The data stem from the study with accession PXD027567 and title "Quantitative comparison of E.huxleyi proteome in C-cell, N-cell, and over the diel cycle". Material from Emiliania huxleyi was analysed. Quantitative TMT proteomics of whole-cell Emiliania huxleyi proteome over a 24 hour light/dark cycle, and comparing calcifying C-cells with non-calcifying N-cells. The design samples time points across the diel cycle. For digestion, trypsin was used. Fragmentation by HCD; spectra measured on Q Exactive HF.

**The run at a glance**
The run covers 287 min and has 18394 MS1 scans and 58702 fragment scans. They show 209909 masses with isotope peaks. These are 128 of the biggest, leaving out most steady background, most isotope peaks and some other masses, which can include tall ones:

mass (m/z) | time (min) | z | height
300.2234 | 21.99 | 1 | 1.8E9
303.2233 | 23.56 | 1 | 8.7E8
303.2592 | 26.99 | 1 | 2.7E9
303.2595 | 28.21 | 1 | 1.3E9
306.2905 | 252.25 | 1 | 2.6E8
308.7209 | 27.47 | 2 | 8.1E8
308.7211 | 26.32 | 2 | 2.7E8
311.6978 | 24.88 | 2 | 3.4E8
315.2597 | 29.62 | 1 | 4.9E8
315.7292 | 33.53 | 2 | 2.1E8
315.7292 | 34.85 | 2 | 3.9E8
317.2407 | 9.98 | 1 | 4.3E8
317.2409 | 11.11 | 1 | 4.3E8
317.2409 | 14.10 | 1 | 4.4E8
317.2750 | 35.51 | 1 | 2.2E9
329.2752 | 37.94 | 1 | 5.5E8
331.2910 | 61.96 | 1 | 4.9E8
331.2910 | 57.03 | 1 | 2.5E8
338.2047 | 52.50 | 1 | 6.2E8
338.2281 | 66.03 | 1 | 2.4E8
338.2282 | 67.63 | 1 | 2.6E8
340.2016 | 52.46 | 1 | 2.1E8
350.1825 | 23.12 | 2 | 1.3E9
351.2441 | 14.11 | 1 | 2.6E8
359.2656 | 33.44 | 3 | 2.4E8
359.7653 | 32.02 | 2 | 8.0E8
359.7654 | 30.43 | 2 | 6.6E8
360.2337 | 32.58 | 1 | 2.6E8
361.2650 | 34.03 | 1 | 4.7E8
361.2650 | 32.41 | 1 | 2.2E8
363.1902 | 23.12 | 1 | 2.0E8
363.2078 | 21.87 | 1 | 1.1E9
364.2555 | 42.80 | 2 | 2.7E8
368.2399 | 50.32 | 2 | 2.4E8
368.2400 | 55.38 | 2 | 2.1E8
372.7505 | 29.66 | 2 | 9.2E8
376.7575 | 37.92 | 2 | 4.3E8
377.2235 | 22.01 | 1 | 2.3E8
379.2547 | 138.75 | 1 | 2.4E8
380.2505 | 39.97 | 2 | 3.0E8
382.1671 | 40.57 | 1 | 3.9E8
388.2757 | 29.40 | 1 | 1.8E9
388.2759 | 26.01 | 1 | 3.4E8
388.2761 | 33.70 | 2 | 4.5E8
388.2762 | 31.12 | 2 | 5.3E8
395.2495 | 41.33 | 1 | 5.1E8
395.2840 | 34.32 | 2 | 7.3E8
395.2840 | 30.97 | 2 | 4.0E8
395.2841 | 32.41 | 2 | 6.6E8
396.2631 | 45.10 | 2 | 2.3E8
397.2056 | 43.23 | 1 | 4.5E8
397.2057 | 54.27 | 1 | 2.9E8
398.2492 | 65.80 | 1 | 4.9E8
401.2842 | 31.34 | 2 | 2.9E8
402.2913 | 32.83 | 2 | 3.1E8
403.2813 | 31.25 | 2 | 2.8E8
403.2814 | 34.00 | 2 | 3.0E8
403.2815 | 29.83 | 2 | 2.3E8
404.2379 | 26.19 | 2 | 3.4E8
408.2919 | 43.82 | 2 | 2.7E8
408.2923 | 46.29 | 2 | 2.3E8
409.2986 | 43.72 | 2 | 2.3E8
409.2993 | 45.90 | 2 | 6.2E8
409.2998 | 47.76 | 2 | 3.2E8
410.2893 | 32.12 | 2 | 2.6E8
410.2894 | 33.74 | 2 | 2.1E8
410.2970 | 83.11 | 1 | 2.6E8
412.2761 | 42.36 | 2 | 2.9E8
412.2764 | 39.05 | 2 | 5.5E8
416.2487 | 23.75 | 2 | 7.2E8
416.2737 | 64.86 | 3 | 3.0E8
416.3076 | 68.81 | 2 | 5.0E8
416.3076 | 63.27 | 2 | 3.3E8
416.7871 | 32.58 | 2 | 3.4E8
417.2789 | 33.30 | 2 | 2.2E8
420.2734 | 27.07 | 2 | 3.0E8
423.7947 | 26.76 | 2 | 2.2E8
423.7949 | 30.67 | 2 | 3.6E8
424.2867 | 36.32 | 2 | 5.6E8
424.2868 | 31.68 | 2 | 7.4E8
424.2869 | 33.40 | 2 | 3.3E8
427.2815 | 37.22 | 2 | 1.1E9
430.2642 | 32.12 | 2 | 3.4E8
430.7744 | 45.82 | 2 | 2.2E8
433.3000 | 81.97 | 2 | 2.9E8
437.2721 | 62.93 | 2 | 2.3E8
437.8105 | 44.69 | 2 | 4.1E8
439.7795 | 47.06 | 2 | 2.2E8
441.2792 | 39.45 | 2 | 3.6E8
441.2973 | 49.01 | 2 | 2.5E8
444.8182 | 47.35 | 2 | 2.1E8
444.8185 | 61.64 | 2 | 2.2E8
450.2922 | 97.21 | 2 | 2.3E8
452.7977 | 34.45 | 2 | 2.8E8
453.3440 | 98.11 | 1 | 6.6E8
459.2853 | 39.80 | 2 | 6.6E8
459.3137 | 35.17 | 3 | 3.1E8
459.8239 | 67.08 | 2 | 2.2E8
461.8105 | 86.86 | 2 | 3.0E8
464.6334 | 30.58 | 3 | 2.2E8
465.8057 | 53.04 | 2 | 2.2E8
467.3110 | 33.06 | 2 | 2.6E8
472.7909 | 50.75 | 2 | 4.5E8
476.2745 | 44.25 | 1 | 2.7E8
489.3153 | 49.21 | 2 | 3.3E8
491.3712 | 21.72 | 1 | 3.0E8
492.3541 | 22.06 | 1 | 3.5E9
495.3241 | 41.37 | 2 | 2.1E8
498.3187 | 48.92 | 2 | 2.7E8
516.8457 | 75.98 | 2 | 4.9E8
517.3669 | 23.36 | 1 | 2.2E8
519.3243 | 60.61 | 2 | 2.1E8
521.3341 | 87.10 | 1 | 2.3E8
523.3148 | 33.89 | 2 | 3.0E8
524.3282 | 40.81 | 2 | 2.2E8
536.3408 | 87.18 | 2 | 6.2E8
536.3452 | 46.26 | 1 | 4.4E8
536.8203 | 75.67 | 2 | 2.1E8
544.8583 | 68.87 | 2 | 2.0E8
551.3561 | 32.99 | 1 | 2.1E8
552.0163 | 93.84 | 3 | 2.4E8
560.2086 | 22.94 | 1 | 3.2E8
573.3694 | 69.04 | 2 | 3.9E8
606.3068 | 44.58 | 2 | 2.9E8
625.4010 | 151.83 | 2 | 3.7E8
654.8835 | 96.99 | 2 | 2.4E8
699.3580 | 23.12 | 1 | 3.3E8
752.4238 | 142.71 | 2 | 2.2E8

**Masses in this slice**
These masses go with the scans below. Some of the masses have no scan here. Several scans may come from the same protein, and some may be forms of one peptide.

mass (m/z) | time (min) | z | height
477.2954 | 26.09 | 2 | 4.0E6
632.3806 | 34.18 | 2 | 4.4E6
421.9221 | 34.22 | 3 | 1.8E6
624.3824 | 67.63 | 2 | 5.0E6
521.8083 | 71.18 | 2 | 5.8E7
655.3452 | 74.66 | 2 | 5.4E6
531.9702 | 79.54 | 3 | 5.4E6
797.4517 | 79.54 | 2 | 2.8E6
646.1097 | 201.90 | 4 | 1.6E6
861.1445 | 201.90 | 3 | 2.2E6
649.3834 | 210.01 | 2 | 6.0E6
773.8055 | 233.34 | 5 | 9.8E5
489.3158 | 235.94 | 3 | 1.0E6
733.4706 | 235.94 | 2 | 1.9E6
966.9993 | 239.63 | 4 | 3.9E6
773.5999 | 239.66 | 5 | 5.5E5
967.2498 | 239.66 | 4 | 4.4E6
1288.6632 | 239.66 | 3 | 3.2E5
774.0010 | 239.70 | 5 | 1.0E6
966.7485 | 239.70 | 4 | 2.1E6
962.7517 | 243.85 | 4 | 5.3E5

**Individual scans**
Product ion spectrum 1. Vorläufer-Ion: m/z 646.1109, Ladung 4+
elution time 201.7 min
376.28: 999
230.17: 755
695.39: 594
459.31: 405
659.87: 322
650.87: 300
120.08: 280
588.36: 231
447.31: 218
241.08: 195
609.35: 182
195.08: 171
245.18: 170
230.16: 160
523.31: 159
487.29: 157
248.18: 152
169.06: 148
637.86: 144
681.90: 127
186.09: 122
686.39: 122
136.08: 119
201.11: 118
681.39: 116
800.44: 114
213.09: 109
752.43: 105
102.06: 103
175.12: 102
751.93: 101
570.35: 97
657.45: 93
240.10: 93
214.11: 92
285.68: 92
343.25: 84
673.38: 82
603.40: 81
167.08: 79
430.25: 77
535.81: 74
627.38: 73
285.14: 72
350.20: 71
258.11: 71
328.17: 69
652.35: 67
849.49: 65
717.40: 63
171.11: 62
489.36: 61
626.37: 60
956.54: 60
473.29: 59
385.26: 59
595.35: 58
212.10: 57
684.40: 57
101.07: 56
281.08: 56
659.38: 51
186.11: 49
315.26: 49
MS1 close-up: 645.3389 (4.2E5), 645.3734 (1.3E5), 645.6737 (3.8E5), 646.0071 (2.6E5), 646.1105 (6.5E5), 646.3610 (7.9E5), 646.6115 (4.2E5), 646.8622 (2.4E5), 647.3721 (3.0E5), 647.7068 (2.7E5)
Ranked matches:
#1 (+229.16)-TERPIFPFTAIIGQEEM(+15.99)K(+229.16)	0.99
Source protein: Mg-protoporphyrin IX chelatase (chlI, Q4G388)
Identified fragments: y1 (376.28); whole tag (230.17); b10++ (695.39); y2-CH4SO (459.31); b9++ (659.87); b9-H2O++ (650.87); imm(F) (120.08); y3-CH4SO (588.36); b8++ (609.35); y2 (523.31); b6++ (487.29); b10-H2O++ (686.39); b11++ isotope (752.43); imm(E) (102.06); b11++ (751.93); b7++ (535.81); y3 (652.35); y4-CH4SO (717.40); b6-NH3 (956.54); imm(Q) (101.07)

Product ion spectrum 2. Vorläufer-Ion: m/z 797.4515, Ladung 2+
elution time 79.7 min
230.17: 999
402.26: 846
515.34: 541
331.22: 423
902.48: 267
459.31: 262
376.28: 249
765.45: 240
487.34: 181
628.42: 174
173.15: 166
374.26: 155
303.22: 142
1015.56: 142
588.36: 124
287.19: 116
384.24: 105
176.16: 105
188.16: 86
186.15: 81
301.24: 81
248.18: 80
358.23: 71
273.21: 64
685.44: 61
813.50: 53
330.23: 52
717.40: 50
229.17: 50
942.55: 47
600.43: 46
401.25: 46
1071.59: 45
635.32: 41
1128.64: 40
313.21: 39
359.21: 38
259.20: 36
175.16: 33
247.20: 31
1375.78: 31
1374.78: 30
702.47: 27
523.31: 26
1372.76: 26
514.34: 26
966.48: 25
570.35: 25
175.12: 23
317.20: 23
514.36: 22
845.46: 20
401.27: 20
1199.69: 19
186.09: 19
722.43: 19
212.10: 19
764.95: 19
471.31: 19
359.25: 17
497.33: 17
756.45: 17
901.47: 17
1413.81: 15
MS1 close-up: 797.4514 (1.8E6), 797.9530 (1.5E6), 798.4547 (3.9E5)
Ranked matches:
#1 (+229.16)-TAIIGQEEM(+15.99)K(+229.16)	0.99
Source protein: Mg-protoporphyrin IX chelatase (chlI, Q4G388)
Identified fragments: whole tag (230.17); b2 (402.26); b3 (515.34); b1 (331.22); y6-CH4SO (902.48); y2-CH4SO (459.31); y1 (376.28); precursor-CH4SO++ (765.45); a3 (487.34); b4 (628.42); a2 (374.26); a1 (303.22); y7-CH4SO (1015.56); y3-CH4SO (588.36); b2-H2O (384.24); b5 (685.44); b6 (813.50); y4-CH4SO (717.40); b7 (942.55); a4 (600.43); b8 (1071.59); y8-CH4SO (1128.64); y2 (523.31); y6 (966.48); y5-CH4SO (845.46); y9-CH4SO (1199.69); GQ internal (186.09); y1-NH3 (359.25); b3-H2O (497.33)

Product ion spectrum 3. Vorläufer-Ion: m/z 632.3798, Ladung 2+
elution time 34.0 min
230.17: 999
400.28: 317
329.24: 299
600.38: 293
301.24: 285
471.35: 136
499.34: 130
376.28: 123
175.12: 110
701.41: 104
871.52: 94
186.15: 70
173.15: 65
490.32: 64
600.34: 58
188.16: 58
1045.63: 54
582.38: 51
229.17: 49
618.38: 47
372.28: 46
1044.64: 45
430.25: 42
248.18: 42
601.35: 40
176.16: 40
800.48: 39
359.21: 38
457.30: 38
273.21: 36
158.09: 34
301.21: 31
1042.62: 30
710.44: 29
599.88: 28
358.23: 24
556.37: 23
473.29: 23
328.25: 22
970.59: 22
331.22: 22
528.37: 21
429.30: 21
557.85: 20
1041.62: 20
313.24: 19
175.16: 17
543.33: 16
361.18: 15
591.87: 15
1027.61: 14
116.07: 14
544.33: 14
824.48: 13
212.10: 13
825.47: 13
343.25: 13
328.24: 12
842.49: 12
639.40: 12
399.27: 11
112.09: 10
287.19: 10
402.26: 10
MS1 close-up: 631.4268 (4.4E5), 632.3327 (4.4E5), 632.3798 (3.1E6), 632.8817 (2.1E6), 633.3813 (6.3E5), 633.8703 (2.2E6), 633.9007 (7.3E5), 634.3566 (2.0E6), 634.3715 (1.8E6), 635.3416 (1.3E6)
Ranked matches:
#1 (+229.16)-VAVM(+15.99)QNK(+229.16)	0.98
Source protein: Mg-protoporphyrin IX chelatase (chlI, Q4G388)
Identified fragments: whole tag (230.17); b2 (400.28); b1 (329.24); precursor-CH4SO++ (600.38); a1 (301.24); a3 (471.35); b3 (499.34); y1 (376.28); y4-CH4SO (701.41); y6-CH4SO (871.52); y2 (490.32); b4-CH4SO (582.38); y3 (618.38); a2 (372.28); y3-NH3 (601.35); y5-CH4SO (800.48); b5-CH4SO (710.44); y2-NH3 (473.29); b6-CH4SO (824.48)

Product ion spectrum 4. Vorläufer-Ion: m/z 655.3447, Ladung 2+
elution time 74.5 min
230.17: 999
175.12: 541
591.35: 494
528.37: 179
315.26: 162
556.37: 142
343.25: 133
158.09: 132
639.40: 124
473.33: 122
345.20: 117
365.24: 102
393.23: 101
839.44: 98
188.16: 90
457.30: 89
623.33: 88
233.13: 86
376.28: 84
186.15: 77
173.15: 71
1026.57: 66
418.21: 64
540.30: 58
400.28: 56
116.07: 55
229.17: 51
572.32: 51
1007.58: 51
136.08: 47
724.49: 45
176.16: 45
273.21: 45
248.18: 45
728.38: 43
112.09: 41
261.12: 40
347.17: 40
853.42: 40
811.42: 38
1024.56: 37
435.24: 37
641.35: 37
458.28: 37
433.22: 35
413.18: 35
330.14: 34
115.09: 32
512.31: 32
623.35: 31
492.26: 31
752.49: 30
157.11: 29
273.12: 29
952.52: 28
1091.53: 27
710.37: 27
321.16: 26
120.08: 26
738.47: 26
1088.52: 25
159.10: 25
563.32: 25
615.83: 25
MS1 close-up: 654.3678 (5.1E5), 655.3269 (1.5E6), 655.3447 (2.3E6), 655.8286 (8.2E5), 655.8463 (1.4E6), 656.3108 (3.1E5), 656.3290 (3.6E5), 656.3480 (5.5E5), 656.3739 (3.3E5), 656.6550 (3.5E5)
Ranked matches:
#1 (+229.16)-IGGVM(+15.99)IM(+15.99)GDR	0.99
Source protein: Mg-protoporphyrin IX chelatase (chlI, Q4G388)
Identified fragments: whole tag (230.17); y1 (175.12); a4 (528.37); a1 (315.26); b4 (556.37); b1 (343.25); y1-NH3 (158.09); b5-CH4SO (639.40); b3 (457.30); b2 (400.28); imm(R-NH3) (112.09); y3 (347.17); y3-NH3 (330.14); precursor-CH4SO++ (623.35); b6-CH4SO (752.49); y1-H2O (157.11); y2-NH3 (273.12)

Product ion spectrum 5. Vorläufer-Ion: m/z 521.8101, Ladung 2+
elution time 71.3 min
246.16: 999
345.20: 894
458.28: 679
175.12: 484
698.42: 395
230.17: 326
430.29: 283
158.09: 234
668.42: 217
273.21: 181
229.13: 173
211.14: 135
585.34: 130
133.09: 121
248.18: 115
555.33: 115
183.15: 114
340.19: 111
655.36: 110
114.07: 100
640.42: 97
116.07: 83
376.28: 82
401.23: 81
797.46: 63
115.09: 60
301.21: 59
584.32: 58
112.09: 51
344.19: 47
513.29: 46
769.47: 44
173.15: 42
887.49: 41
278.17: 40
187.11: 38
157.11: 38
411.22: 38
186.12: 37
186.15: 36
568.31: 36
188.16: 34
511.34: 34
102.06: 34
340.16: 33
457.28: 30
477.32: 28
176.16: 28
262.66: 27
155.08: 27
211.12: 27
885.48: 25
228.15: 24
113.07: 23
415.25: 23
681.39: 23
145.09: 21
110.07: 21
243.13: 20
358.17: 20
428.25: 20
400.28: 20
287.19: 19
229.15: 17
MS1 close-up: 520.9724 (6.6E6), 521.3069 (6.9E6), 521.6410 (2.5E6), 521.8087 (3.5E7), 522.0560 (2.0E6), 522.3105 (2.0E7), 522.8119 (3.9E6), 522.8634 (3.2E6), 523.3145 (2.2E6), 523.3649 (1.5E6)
Ranked matches:
#1 (+229.16)-DIPLEAR	0.90
Source protein: Mg-protoporphyrin IX chelatase (chlI, Q4G388)
Identified fragments: y2 (246.16); b1 (345.20); b2 (458.28); y1 (175.12); y6 (698.42); whole tag (230.17); a2 (430.29); y1-NH3 (158.09); b4 (668.42); y2-NH3 (229.13); IP internal (211.14); y5 (585.34); b3 (555.33); IP-CO internal (183.15); PLE internal (340.19); a4 (640.42); b5 (797.46); imm(R-NH3) (112.09); a5 (769.47); y1-H2O (157.11); PLEA internal (411.22); y5-NH3 (568.31); imm(E) (102.06); y2-H2O (228.15); y6-NH3 (681.39); LE internal (243.13); y3-NH3 (358.17)

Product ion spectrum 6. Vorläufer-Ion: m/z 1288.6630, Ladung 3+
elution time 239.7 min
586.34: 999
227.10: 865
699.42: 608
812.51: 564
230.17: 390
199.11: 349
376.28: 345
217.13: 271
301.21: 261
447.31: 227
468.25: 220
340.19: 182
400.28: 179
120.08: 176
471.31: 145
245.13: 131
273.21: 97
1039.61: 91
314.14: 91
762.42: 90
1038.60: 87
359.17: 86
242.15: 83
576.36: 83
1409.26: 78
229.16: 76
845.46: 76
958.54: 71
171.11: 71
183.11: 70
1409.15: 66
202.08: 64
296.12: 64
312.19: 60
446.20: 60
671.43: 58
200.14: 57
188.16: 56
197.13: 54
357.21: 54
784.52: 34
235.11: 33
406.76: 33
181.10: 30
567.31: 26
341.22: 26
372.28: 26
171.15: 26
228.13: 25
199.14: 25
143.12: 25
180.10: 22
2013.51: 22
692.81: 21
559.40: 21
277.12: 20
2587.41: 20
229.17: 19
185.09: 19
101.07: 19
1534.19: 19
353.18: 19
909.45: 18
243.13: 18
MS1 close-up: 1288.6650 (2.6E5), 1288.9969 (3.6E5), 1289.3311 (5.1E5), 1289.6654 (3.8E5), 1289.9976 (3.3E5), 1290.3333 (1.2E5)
Ranked matches:
#1 (+229.16)-AVADLLPEIQVVAGDPFNSSPTDFELM(+15.99)GEEAK(+229.16)	0.90
Source protein: Mg-protoporphyrin IX chelatase (chlI, Q4G388)
Identified fragments: b4 (586.34); PE internal (227.10); b5 (699.42); b6 (812.51); whole tag (230.17); PT internal (199.11); y1 (376.28); PF-CO internal (217.13); b1 (301.21); y2 (447.31); PEIQ internal (468.25); LPE internal (340.19); b2 (400.28); imm(F) (120.08); b3 (471.31); PF internal (245.13); a1 (273.21); b8 isotope (1039.61); PTD internal (314.14); y5 (762.42); b8 (1038.60); PFN internal (359.17); IQ internal (242.15); y3 (576.36); y6-CH4SO (845.46); y7-CH4SO (958.54); VA internal (171.11); NS internal (202.08); PTD-H2O internal (296.12); PFNS internal (446.20); a5 (671.43); QV-CO internal (200.14); a6 (784.52); PT-H2O internal (181.10); PEIQV internal (567.31); IQV internal (341.22); a2 (372.28); VV-CO internal (171.15); QV internal (228.13); VV internal (199.14); VA-CO internal (143.12); FE internal (277.12); SP internal (185.09); imm(Q) (101.07); y6 (909.45); EI internal (243.13)

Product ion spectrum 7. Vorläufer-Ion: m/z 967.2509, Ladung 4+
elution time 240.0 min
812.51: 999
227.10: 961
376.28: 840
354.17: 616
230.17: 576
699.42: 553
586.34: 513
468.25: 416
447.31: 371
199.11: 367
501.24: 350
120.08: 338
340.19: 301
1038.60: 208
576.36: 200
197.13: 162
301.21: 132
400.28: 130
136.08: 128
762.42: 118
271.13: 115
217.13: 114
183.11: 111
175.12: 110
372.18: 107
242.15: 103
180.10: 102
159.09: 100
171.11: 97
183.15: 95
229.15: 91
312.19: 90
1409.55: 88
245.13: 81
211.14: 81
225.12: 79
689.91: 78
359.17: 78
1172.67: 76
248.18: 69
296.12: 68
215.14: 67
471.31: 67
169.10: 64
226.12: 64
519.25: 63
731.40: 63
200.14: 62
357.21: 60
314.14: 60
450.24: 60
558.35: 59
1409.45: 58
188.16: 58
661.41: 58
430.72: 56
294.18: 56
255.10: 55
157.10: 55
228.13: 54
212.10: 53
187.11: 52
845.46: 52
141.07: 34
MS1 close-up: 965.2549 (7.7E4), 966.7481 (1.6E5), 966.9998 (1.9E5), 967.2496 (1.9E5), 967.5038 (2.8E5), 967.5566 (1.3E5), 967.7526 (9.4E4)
Ranked matches:
#1 (+229.16)-AVADLLPEIQVVAGDPFNSSPTDFELM(+15.99)GEEAK(+229.16) as its M+2 isotope	0.85
Source protein: Mg-protoporphyrin IX chelatase (chlI, Q4G388)
Identified fragments: b6 (812.51); y1 (376.28); whole tag (230.17); b5 (699.42); b4 (586.34); PEIQ internal (468.25); y2 (447.31); imm(F) (120.08); LPE internal (340.19); b8 (1038.60); y3 (576.36); b1 (301.21); b2 (400.28); y5 (762.42); PFN internal (359.17); PTD-H2O internal (296.12); b3 (471.31); PTD internal (314.14); y3-H2O (558.35); VAG internal (228.13); y6-CH4SO (845.46)

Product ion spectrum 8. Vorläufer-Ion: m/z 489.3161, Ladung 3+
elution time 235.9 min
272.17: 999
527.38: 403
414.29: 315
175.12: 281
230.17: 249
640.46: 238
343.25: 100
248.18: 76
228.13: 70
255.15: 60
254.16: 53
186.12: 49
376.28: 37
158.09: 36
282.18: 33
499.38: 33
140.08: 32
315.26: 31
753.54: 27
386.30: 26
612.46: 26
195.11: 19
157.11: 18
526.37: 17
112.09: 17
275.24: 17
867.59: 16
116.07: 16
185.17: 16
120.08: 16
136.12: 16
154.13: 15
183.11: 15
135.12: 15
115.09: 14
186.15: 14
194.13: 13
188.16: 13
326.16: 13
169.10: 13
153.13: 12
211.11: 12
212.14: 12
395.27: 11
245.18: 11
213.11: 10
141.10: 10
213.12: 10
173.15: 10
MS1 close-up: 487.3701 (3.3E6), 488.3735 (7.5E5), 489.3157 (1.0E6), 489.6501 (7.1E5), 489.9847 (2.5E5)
Ranked matches:
#1 (+229.16)-LALILNVIDPR	0.99
Source protein: Mg-protoporphyrin IX chelatase (chlI, Q4G388)
Identified fragments: y2 (272.17); b3 (527.38); b2 (414.29); y1 (175.12); whole tag (230.17); b4 (640.46); b1 (343.25); LN internal (228.13); y2-NH3 (255.15); y2-H2O (254.16); y1-NH3 (158.09); a3 (499.38); a1 (315.26); b5 (753.54); a2 (386.30); a4 (612.46); y1-H2O (157.11); imm(R-NH3) (112.09); b6 (867.59)

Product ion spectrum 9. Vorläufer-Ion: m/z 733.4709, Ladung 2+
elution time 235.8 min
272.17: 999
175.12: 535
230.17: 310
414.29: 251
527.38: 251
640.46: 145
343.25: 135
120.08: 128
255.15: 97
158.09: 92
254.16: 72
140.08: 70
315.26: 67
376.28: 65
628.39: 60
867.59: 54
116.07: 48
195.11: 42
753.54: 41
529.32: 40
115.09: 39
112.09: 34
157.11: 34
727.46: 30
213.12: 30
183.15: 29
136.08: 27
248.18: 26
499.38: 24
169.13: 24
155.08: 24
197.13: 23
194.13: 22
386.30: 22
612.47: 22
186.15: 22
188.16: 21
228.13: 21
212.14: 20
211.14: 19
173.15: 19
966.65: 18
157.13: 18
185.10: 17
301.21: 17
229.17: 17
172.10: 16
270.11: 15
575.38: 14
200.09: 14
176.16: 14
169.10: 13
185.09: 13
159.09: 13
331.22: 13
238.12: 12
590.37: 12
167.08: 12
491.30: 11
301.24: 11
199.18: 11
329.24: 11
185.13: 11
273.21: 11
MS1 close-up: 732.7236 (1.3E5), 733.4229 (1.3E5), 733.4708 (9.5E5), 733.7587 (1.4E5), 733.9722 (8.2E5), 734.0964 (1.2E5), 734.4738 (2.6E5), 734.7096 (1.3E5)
The same neutral mass as scan 8, in a different charge state and at about the same time. The peaks in common include that scan's b1, b2, b3, b4, b5, b6, y1 and y2.
Ranked matches:
#1 (+229.16)-LALILNVIDPR	0.99
Source protein: Mg-protoporphyrin IX chelatase (chlI, Q4G388)
Identified fragments: y2 (272.17); y1 (175.12); whole tag (230.17); b2 (414.29); b3 (527.38); b4 (640.46); b1 (343.25); y2-NH3 (255.15); y1-NH3 (158.09); y2-H2O (254.16); a1 (315.26); b6 (867.59); b5 (753.54); imm(R-NH3) (112.09); y1-H2O (157.11); a3 (499.38); a2 (386.30); a4 (612.47); LN internal (228.13); b7 (966.65); AL-CO internal (157.13); AL internal (185.13)

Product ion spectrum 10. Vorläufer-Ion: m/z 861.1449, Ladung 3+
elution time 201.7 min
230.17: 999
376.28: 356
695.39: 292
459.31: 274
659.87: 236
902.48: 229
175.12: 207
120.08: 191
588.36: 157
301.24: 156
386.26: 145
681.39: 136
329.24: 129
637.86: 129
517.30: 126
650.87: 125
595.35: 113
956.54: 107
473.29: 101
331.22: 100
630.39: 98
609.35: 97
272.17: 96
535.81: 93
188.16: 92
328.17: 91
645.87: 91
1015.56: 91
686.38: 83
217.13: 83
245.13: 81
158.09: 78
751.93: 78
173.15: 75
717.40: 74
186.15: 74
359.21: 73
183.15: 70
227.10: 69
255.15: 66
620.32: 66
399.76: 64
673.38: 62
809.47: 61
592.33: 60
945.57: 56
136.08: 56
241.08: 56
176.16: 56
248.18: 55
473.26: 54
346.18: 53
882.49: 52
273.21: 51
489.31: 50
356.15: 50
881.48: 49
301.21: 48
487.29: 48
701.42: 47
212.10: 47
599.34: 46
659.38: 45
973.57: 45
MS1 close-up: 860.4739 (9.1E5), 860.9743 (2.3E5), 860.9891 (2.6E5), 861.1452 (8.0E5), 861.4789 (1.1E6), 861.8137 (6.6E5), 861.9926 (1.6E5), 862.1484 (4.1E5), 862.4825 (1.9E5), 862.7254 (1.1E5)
Same neutral mass as scan 1, at another charge and at about the same time. The peaks in common include that scan's b6++, b7++, b8++, b9++, b10++, b11++ and y1.
Ranked matches:
#1 (+229.16)-TERPIFPFTAIIGQEEM(+15.99)K(+229.16)	0.90
Source protein: Mg-protoporphyrin IX chelatase (chlI, Q4G388)
Identified fragments: whole tag (230.17); y1 (376.28); b10++ (695.39); y2-CH4SO (459.31); b9++ (659.87); y6-CH4SO (902.48); imm(F) (120.08); y3-CH4SO (588.36); b9-H2O++ (650.87); b6-NH3 (956.54); b1 (331.22); b8++ (609.35); b7++ (535.81); PFT-H2O internal (328.17); y7-CH4SO (1015.56); b10-H2O++ (686.38); b11++ (751.93); y4-CH4SO (717.40); b5-NH3 (809.47); a6 (945.57); PFT internal (346.18); b6++ (487.29); b3-NH3 (599.34); b6 (973.57)

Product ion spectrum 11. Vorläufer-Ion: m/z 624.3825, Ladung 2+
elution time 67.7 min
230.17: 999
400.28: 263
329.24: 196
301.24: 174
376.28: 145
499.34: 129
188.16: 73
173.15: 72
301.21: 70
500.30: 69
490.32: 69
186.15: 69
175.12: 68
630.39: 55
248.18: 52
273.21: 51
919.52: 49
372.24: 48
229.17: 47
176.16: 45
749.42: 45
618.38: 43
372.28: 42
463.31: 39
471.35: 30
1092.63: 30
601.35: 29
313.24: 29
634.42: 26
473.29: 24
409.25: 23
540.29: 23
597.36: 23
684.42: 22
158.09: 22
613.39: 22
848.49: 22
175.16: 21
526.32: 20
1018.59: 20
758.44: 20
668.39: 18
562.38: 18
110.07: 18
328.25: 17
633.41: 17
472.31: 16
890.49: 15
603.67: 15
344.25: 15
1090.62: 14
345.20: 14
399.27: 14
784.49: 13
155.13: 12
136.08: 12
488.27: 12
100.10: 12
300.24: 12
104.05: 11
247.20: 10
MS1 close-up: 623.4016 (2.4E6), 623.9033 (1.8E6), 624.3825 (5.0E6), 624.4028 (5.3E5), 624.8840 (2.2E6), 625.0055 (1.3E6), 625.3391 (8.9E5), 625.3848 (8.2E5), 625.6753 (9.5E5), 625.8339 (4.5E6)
Relative to scan 3, the neutral mass is about 15.99 Da lighter. The peaks in common include scan 3's b1, b2, b3, y1, y2 and y3.
Ranked matches:
#1 (+229.16)-VAVMQNK(+229.16)	0.99
Source protein: Mg-protoporphyrin IX chelatase (chlI, Q4G388)
Identified fragments: whole tag (230.17); b2 (400.28); b1 (329.24); a1 (301.24); y1 (376.28); b3 (499.34); y2 (490.32); b4 (630.39); y6 (919.52); y4 (749.42); y3 (618.38); a2 (372.28); a3 (471.35); y3-NH3 (601.35); y2-NH3 (473.29); y5 (848.49); b5 (758.44); y2-H2O (472.31); imm(M) (104.05)
Another precursor seems to contribute: (+229.16)-AAQIAVSK(+229.16)/2 at m/z 623.40, with b2 (372.24); y2 (463.31); b3 (500.30); y3 (562.38); b4 (613.39); y4 (633.41); b5 (684.42)

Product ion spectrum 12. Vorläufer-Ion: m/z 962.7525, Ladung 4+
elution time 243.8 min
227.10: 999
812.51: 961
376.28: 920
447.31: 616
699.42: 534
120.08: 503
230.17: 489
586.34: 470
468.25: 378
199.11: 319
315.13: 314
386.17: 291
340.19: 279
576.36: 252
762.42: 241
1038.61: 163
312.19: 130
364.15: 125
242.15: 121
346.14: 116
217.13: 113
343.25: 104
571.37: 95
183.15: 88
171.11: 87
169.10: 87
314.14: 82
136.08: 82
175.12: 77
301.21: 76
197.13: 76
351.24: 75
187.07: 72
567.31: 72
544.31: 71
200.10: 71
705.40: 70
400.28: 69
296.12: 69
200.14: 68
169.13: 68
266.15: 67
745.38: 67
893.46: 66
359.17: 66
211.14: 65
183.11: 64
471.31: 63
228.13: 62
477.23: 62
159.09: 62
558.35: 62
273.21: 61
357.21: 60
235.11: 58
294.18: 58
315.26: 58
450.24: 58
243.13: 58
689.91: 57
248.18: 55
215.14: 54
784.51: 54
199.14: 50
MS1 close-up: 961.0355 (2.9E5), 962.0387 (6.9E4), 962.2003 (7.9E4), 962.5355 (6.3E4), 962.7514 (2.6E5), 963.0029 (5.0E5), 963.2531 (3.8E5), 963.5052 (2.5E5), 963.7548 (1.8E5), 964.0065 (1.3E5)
Relative to scan 6, the neutral mass is about 15.99 Da lighter. The peaks in common include that scan's b4, b5, b6, b8, y1, y2, y3 and y5. Shifted by that mass: that scan's y6 to 893.46.
Ranked matches:
#1 (+229.16)-AVADLLPEIQVVAGDPFNSSPTDFELMGEEAK(+229.16)	0.90
Source protein: Mg-protoporphyrin IX chelatase (chlI, Q4G388)
Identified fragments: PE internal (227.10); b6 (812.51); y1 (376.28); y2 (447.31); b5 (699.42); imm(F) (120.08); whole tag (230.17); b4 (586.34); PEIQ internal (468.25); PT internal (199.11); NSSP internal (386.17); LPE internal (340.19); y3 (576.36); y5 (762.42); b8 (1038.61); TDF internal (364.15); IQ internal (242.15); TDF-H2O internal (346.14); LP-CO internal (183.15); VA internal (171.11); PTD internal (314.14); b1 (301.21); AD internal (187.07); PEIQV internal (567.31); y4 (705.40); b2 (400.28); PTD-H2O internal (296.12); QV-CO internal (200.14); y6 (893.46); PFN internal (359.17); LP internal (211.14); b3 (471.31); QV internal (228.13); y3-H2O (558.35); a1 (273.21); EI internal (243.13); EI-CO internal (215.14); a6 (784.51); VV internal (199.14)

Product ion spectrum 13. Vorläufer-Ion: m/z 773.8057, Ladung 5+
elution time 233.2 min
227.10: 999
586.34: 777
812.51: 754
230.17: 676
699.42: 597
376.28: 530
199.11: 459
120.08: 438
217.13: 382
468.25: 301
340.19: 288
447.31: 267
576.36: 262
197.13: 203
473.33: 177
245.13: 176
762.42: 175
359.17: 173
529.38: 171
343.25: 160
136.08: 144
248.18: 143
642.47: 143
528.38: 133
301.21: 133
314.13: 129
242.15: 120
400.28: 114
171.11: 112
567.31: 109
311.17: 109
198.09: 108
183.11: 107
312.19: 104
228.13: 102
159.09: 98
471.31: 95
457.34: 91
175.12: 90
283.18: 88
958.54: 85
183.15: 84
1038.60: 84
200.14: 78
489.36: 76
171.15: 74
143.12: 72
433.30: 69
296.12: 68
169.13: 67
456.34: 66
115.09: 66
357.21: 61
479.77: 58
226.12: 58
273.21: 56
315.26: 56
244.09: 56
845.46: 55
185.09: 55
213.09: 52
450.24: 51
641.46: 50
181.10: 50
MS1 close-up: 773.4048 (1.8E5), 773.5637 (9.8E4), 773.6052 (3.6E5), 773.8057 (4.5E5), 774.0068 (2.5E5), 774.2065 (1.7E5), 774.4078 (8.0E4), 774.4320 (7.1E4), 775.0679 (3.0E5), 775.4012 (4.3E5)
Ranked matches:
#1 (+229.16)-AVADLLPEIQVVAGDPFNSSPTDFELM(+15.99)GEEAK(+229.16) as its M+1 isotope	0.85
Source protein: Mg-protoporphyrin IX chelatase (chlI, Q4G388)
Identified fragments: b4 (586.34); b6 (812.51); whole tag (230.17); b5 (699.42); y1 (376.28); imm(F) (120.08); PEIQ internal (468.25); LPE internal (340.19); y2 (447.31); y3 (576.36); y5 (762.42); PFN internal (359.17); b1 (301.21); PTD internal (314.13); b2 (400.28); PEIQV internal (567.31); VAG internal (228.13); b3 (471.31); y7-CH4SO (958.54); b8 (1038.60); PTD-H2O internal (296.12); a1 (273.21); AGD internal (244.09); y6-CH4SO (845.46)

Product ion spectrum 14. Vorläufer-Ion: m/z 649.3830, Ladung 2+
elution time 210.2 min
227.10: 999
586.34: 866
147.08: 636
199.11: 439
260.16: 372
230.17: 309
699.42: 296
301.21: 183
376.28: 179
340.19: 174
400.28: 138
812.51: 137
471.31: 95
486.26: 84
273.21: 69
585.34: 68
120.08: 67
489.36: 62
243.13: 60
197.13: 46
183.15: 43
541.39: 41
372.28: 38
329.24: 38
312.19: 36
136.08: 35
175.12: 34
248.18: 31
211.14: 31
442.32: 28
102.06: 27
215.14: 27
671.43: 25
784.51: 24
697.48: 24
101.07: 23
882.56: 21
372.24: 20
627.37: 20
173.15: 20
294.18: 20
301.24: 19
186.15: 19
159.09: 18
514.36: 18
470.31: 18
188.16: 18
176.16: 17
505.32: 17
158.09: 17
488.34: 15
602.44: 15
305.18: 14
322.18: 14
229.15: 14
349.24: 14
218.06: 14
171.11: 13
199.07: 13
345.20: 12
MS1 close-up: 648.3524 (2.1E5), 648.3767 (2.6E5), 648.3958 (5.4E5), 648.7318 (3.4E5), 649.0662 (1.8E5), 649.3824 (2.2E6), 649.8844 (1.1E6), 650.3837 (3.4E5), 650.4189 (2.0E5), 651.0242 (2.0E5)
Compared with scan 12, the neutral mass is about 2550.23 Da lighter. The peaks in common include scan 12's b1, b2, b3, b4, b5 and b6.
Ranked matches:
#1 (+229.16)-AVADLLPEIQ	0.99
Source protein: Mg-protoporphyrin IX chelatase (chlI, Q4G388)
Identified fragments: PE internal (227.10); b4 (586.34); y1 (147.08); PE-CO internal (199.11); y2 (260.16); whole tag (230.17); b5 (699.42); b1 (301.21); LPE internal (340.19); b2 (400.28); b6 (812.51); b3 (471.31); y4 (486.26); a1 (273.21); y2-NH3 (243.13); LP-CO internal (183.15); a2 (372.28); LP internal (211.14); imm(E) (102.06); a5 (671.43); a6 (784.51); imm(Q) (101.07); LPE-H2O internal (322.18); VA internal (171.11)

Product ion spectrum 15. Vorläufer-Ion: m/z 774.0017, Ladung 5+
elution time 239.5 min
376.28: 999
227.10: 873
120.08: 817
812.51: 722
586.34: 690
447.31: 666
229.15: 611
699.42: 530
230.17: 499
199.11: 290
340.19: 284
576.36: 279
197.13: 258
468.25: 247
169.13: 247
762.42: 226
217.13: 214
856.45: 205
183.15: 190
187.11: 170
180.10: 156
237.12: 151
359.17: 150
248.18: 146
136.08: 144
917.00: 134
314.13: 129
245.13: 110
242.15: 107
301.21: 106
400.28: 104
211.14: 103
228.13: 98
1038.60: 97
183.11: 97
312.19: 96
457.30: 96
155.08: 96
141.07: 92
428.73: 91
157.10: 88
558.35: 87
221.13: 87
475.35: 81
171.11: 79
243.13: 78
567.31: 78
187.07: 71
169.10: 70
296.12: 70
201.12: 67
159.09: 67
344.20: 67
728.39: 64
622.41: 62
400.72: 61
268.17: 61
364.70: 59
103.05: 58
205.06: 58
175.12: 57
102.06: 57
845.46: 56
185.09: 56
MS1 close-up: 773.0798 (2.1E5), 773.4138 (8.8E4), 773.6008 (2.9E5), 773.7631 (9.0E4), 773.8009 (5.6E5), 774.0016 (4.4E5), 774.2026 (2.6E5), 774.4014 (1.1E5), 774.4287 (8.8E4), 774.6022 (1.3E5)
Ranked matches:
#1 (+229.16)-AVADLLPEIQVVAGDPFNSSPTDFELM(+15.99)GEEAK(+229.16) as its M+2 isotope	0.85
Source protein: Mg-protoporphyrin IX chelatase (chlI, Q4G388)
Identified fragments: y1 (376.28); PE internal (227.10); imm(F) (120.08); b6 (812.51); b4 (586.34); y2 (447.31); b5 (699.42); whole tag (230.17); PT internal (199.11); LPE internal (340.19); y3 (576.36); PEIQ internal (468.25); y5 (762.42); PF-CO internal (217.13); LP-CO internal (183.15); PFN internal (359.17); PTD internal (314.13); PF internal (245.13); IQ internal (242.15); b1 (301.21); b2 (400.28); LP internal (211.14); QV internal (228.13); b8 (1038.60); SP-CO internal (157.10); y3-H2O (558.35); VA internal (171.11); EI internal (243.13); PEIQV internal (567.31); AD internal (187.07); PTD-H2O internal (296.12); y4-H2O++ (344.20); M(+15.99)G internal (205.06); imm(E) (102.06); y6-CH4SO (845.46); SP internal (185.09)

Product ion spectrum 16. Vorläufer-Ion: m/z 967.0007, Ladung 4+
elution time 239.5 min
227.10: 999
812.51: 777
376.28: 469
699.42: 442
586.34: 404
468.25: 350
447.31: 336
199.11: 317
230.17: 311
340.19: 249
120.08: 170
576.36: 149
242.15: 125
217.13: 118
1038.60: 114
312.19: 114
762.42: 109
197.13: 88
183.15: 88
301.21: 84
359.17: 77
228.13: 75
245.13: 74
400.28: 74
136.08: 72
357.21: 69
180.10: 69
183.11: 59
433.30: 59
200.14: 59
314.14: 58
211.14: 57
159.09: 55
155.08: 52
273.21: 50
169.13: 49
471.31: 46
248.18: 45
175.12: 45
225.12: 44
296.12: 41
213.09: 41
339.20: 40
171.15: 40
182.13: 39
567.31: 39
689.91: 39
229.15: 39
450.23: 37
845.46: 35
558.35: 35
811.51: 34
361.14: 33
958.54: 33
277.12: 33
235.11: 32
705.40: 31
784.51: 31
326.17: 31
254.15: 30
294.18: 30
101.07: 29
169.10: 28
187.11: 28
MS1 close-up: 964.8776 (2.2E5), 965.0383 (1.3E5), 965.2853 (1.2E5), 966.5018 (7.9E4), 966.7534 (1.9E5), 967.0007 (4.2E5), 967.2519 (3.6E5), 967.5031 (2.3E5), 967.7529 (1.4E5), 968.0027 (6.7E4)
Ranked matches:
#1 (+229.16)-AVADLLPEIQVVAGDPFNSSPTDFELM(+15.99)GEEAK(+229.16) as its M+1 isotope	0.90
Source protein: Mg-protoporphyrin IX chelatase (chlI, Q4G388)
Identified fragments: PE internal (227.10); b6 (812.51); y1 (376.28); b5 (699.42); b4 (586.34); PEIQ internal (468.25); y2 (447.31); PT internal (199.11); whole tag (230.17); LPE internal (340.19); imm(F) (120.08); y3 (576.36); IQ internal (242.15); PF-CO internal (217.13); b8 (1038.60); y5 (762.42); LP-CO internal (183.15); b1 (301.21); PFN internal (359.17); QV internal (228.13); PF internal (245.13); b2 (400.28); QV-CO internal (200.14); PTD internal (314.14); LP internal (211.14); a1 (273.21); b3 (471.31); PTD-H2O internal (296.12); DP internal (213.09); PEIQV internal (567.31); y6-CH4SO (845.46); y3-H2O (558.35); y7-CH4SO (958.54); FE internal (277.12); y4 (705.40); a6 (784.51); imm(Q) (101.07)

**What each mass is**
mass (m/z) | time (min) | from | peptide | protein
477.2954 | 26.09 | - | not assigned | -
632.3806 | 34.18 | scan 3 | (+229.16)-VAVM(+15.99)QNK(+229.16) | chlI
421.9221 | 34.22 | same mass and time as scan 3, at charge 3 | (+229.16)-VAVM(+15.99)QNK(+229.16) | chlI
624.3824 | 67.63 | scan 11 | (+229.16)-VAVMQNK(+229.16) | chlI
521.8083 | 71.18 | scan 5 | (+229.16)-DIPLEAR | chlI
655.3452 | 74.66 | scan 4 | (+229.16)-IGGVM(+15.99)IM(+15.99)GDR | chlI
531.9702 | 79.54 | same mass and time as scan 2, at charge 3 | (+229.16)-TAIIGQEEM(+15.99)K(+229.16) | chlI
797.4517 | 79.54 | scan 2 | (+229.16)-TAIIGQEEM(+15.99)K(+229.16) | chlI
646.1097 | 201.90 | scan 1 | (+229.16)-TERPIFPFTAIIGQEEM(+15.99)K(+229.16) | chlI
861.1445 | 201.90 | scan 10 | (+229.16)-TERPIFPFTAIIGQEEM(+15.99)K(+229.16) | chlI
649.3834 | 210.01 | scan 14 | (+229.16)-AVADLLPEIQ | chlI
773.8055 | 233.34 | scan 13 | (+229.16)-AVADLLPEIQVVAGDPFNSSPTDFELM(+15.99)GEEAK(+229.16) as its M+1 isotope | chlI
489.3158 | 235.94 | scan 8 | (+229.16)-LALILNVIDPR | chlI
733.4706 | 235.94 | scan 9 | (+229.16)-LALILNVIDPR | chlI
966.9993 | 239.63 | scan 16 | (+229.16)-AVADLLPEIQVVAGDPFNSSPTDFELM(+15.99)GEEAK(+229.16) as its M+1 isotope | chlI
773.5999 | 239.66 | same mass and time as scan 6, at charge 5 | (+229.16)-AVADLLPEIQVVAGDPFNSSPTDFELM(+15.99)GEEAK(+229.16) | chlI
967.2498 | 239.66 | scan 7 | (+229.16)-AVADLLPEIQVVAGDPFNSSPTDFELM(+15.99)GEEAK(+229.16) as its M+2 isotope | chlI
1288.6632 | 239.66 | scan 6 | (+229.16)-AVADLLPEIQVVAGDPFNSSPTDFELM(+15.99)GEEAK(+229.16) | chlI
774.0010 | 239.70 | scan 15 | (+229.16)-AVADLLPEIQVVAGDPFNSSPTDFELM(+15.99)GEEAK(+229.16) as its M+2 isotope | chlI
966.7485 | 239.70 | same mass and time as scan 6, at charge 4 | (+229.16)-AVADLLPEIQVVAGDPFNSSPTDFELM(+15.99)GEEAK(+229.16) | chlI
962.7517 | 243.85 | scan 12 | (+229.16)-AVADLLPEIQVVAGDPFNSSPTDFELMGEEAK(+229.16) | chlI

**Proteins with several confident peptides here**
- Scans 1, 2, 3, 4, 5, 6, 7, 8, 9, 10, 11, 12, 13, 14, 15 and 16: 8 peptides of Mg-protoporphyrin IX chelatase (chlI, Q4G388). These scans cover residues 10-48 and 58-103 of its 351 residues.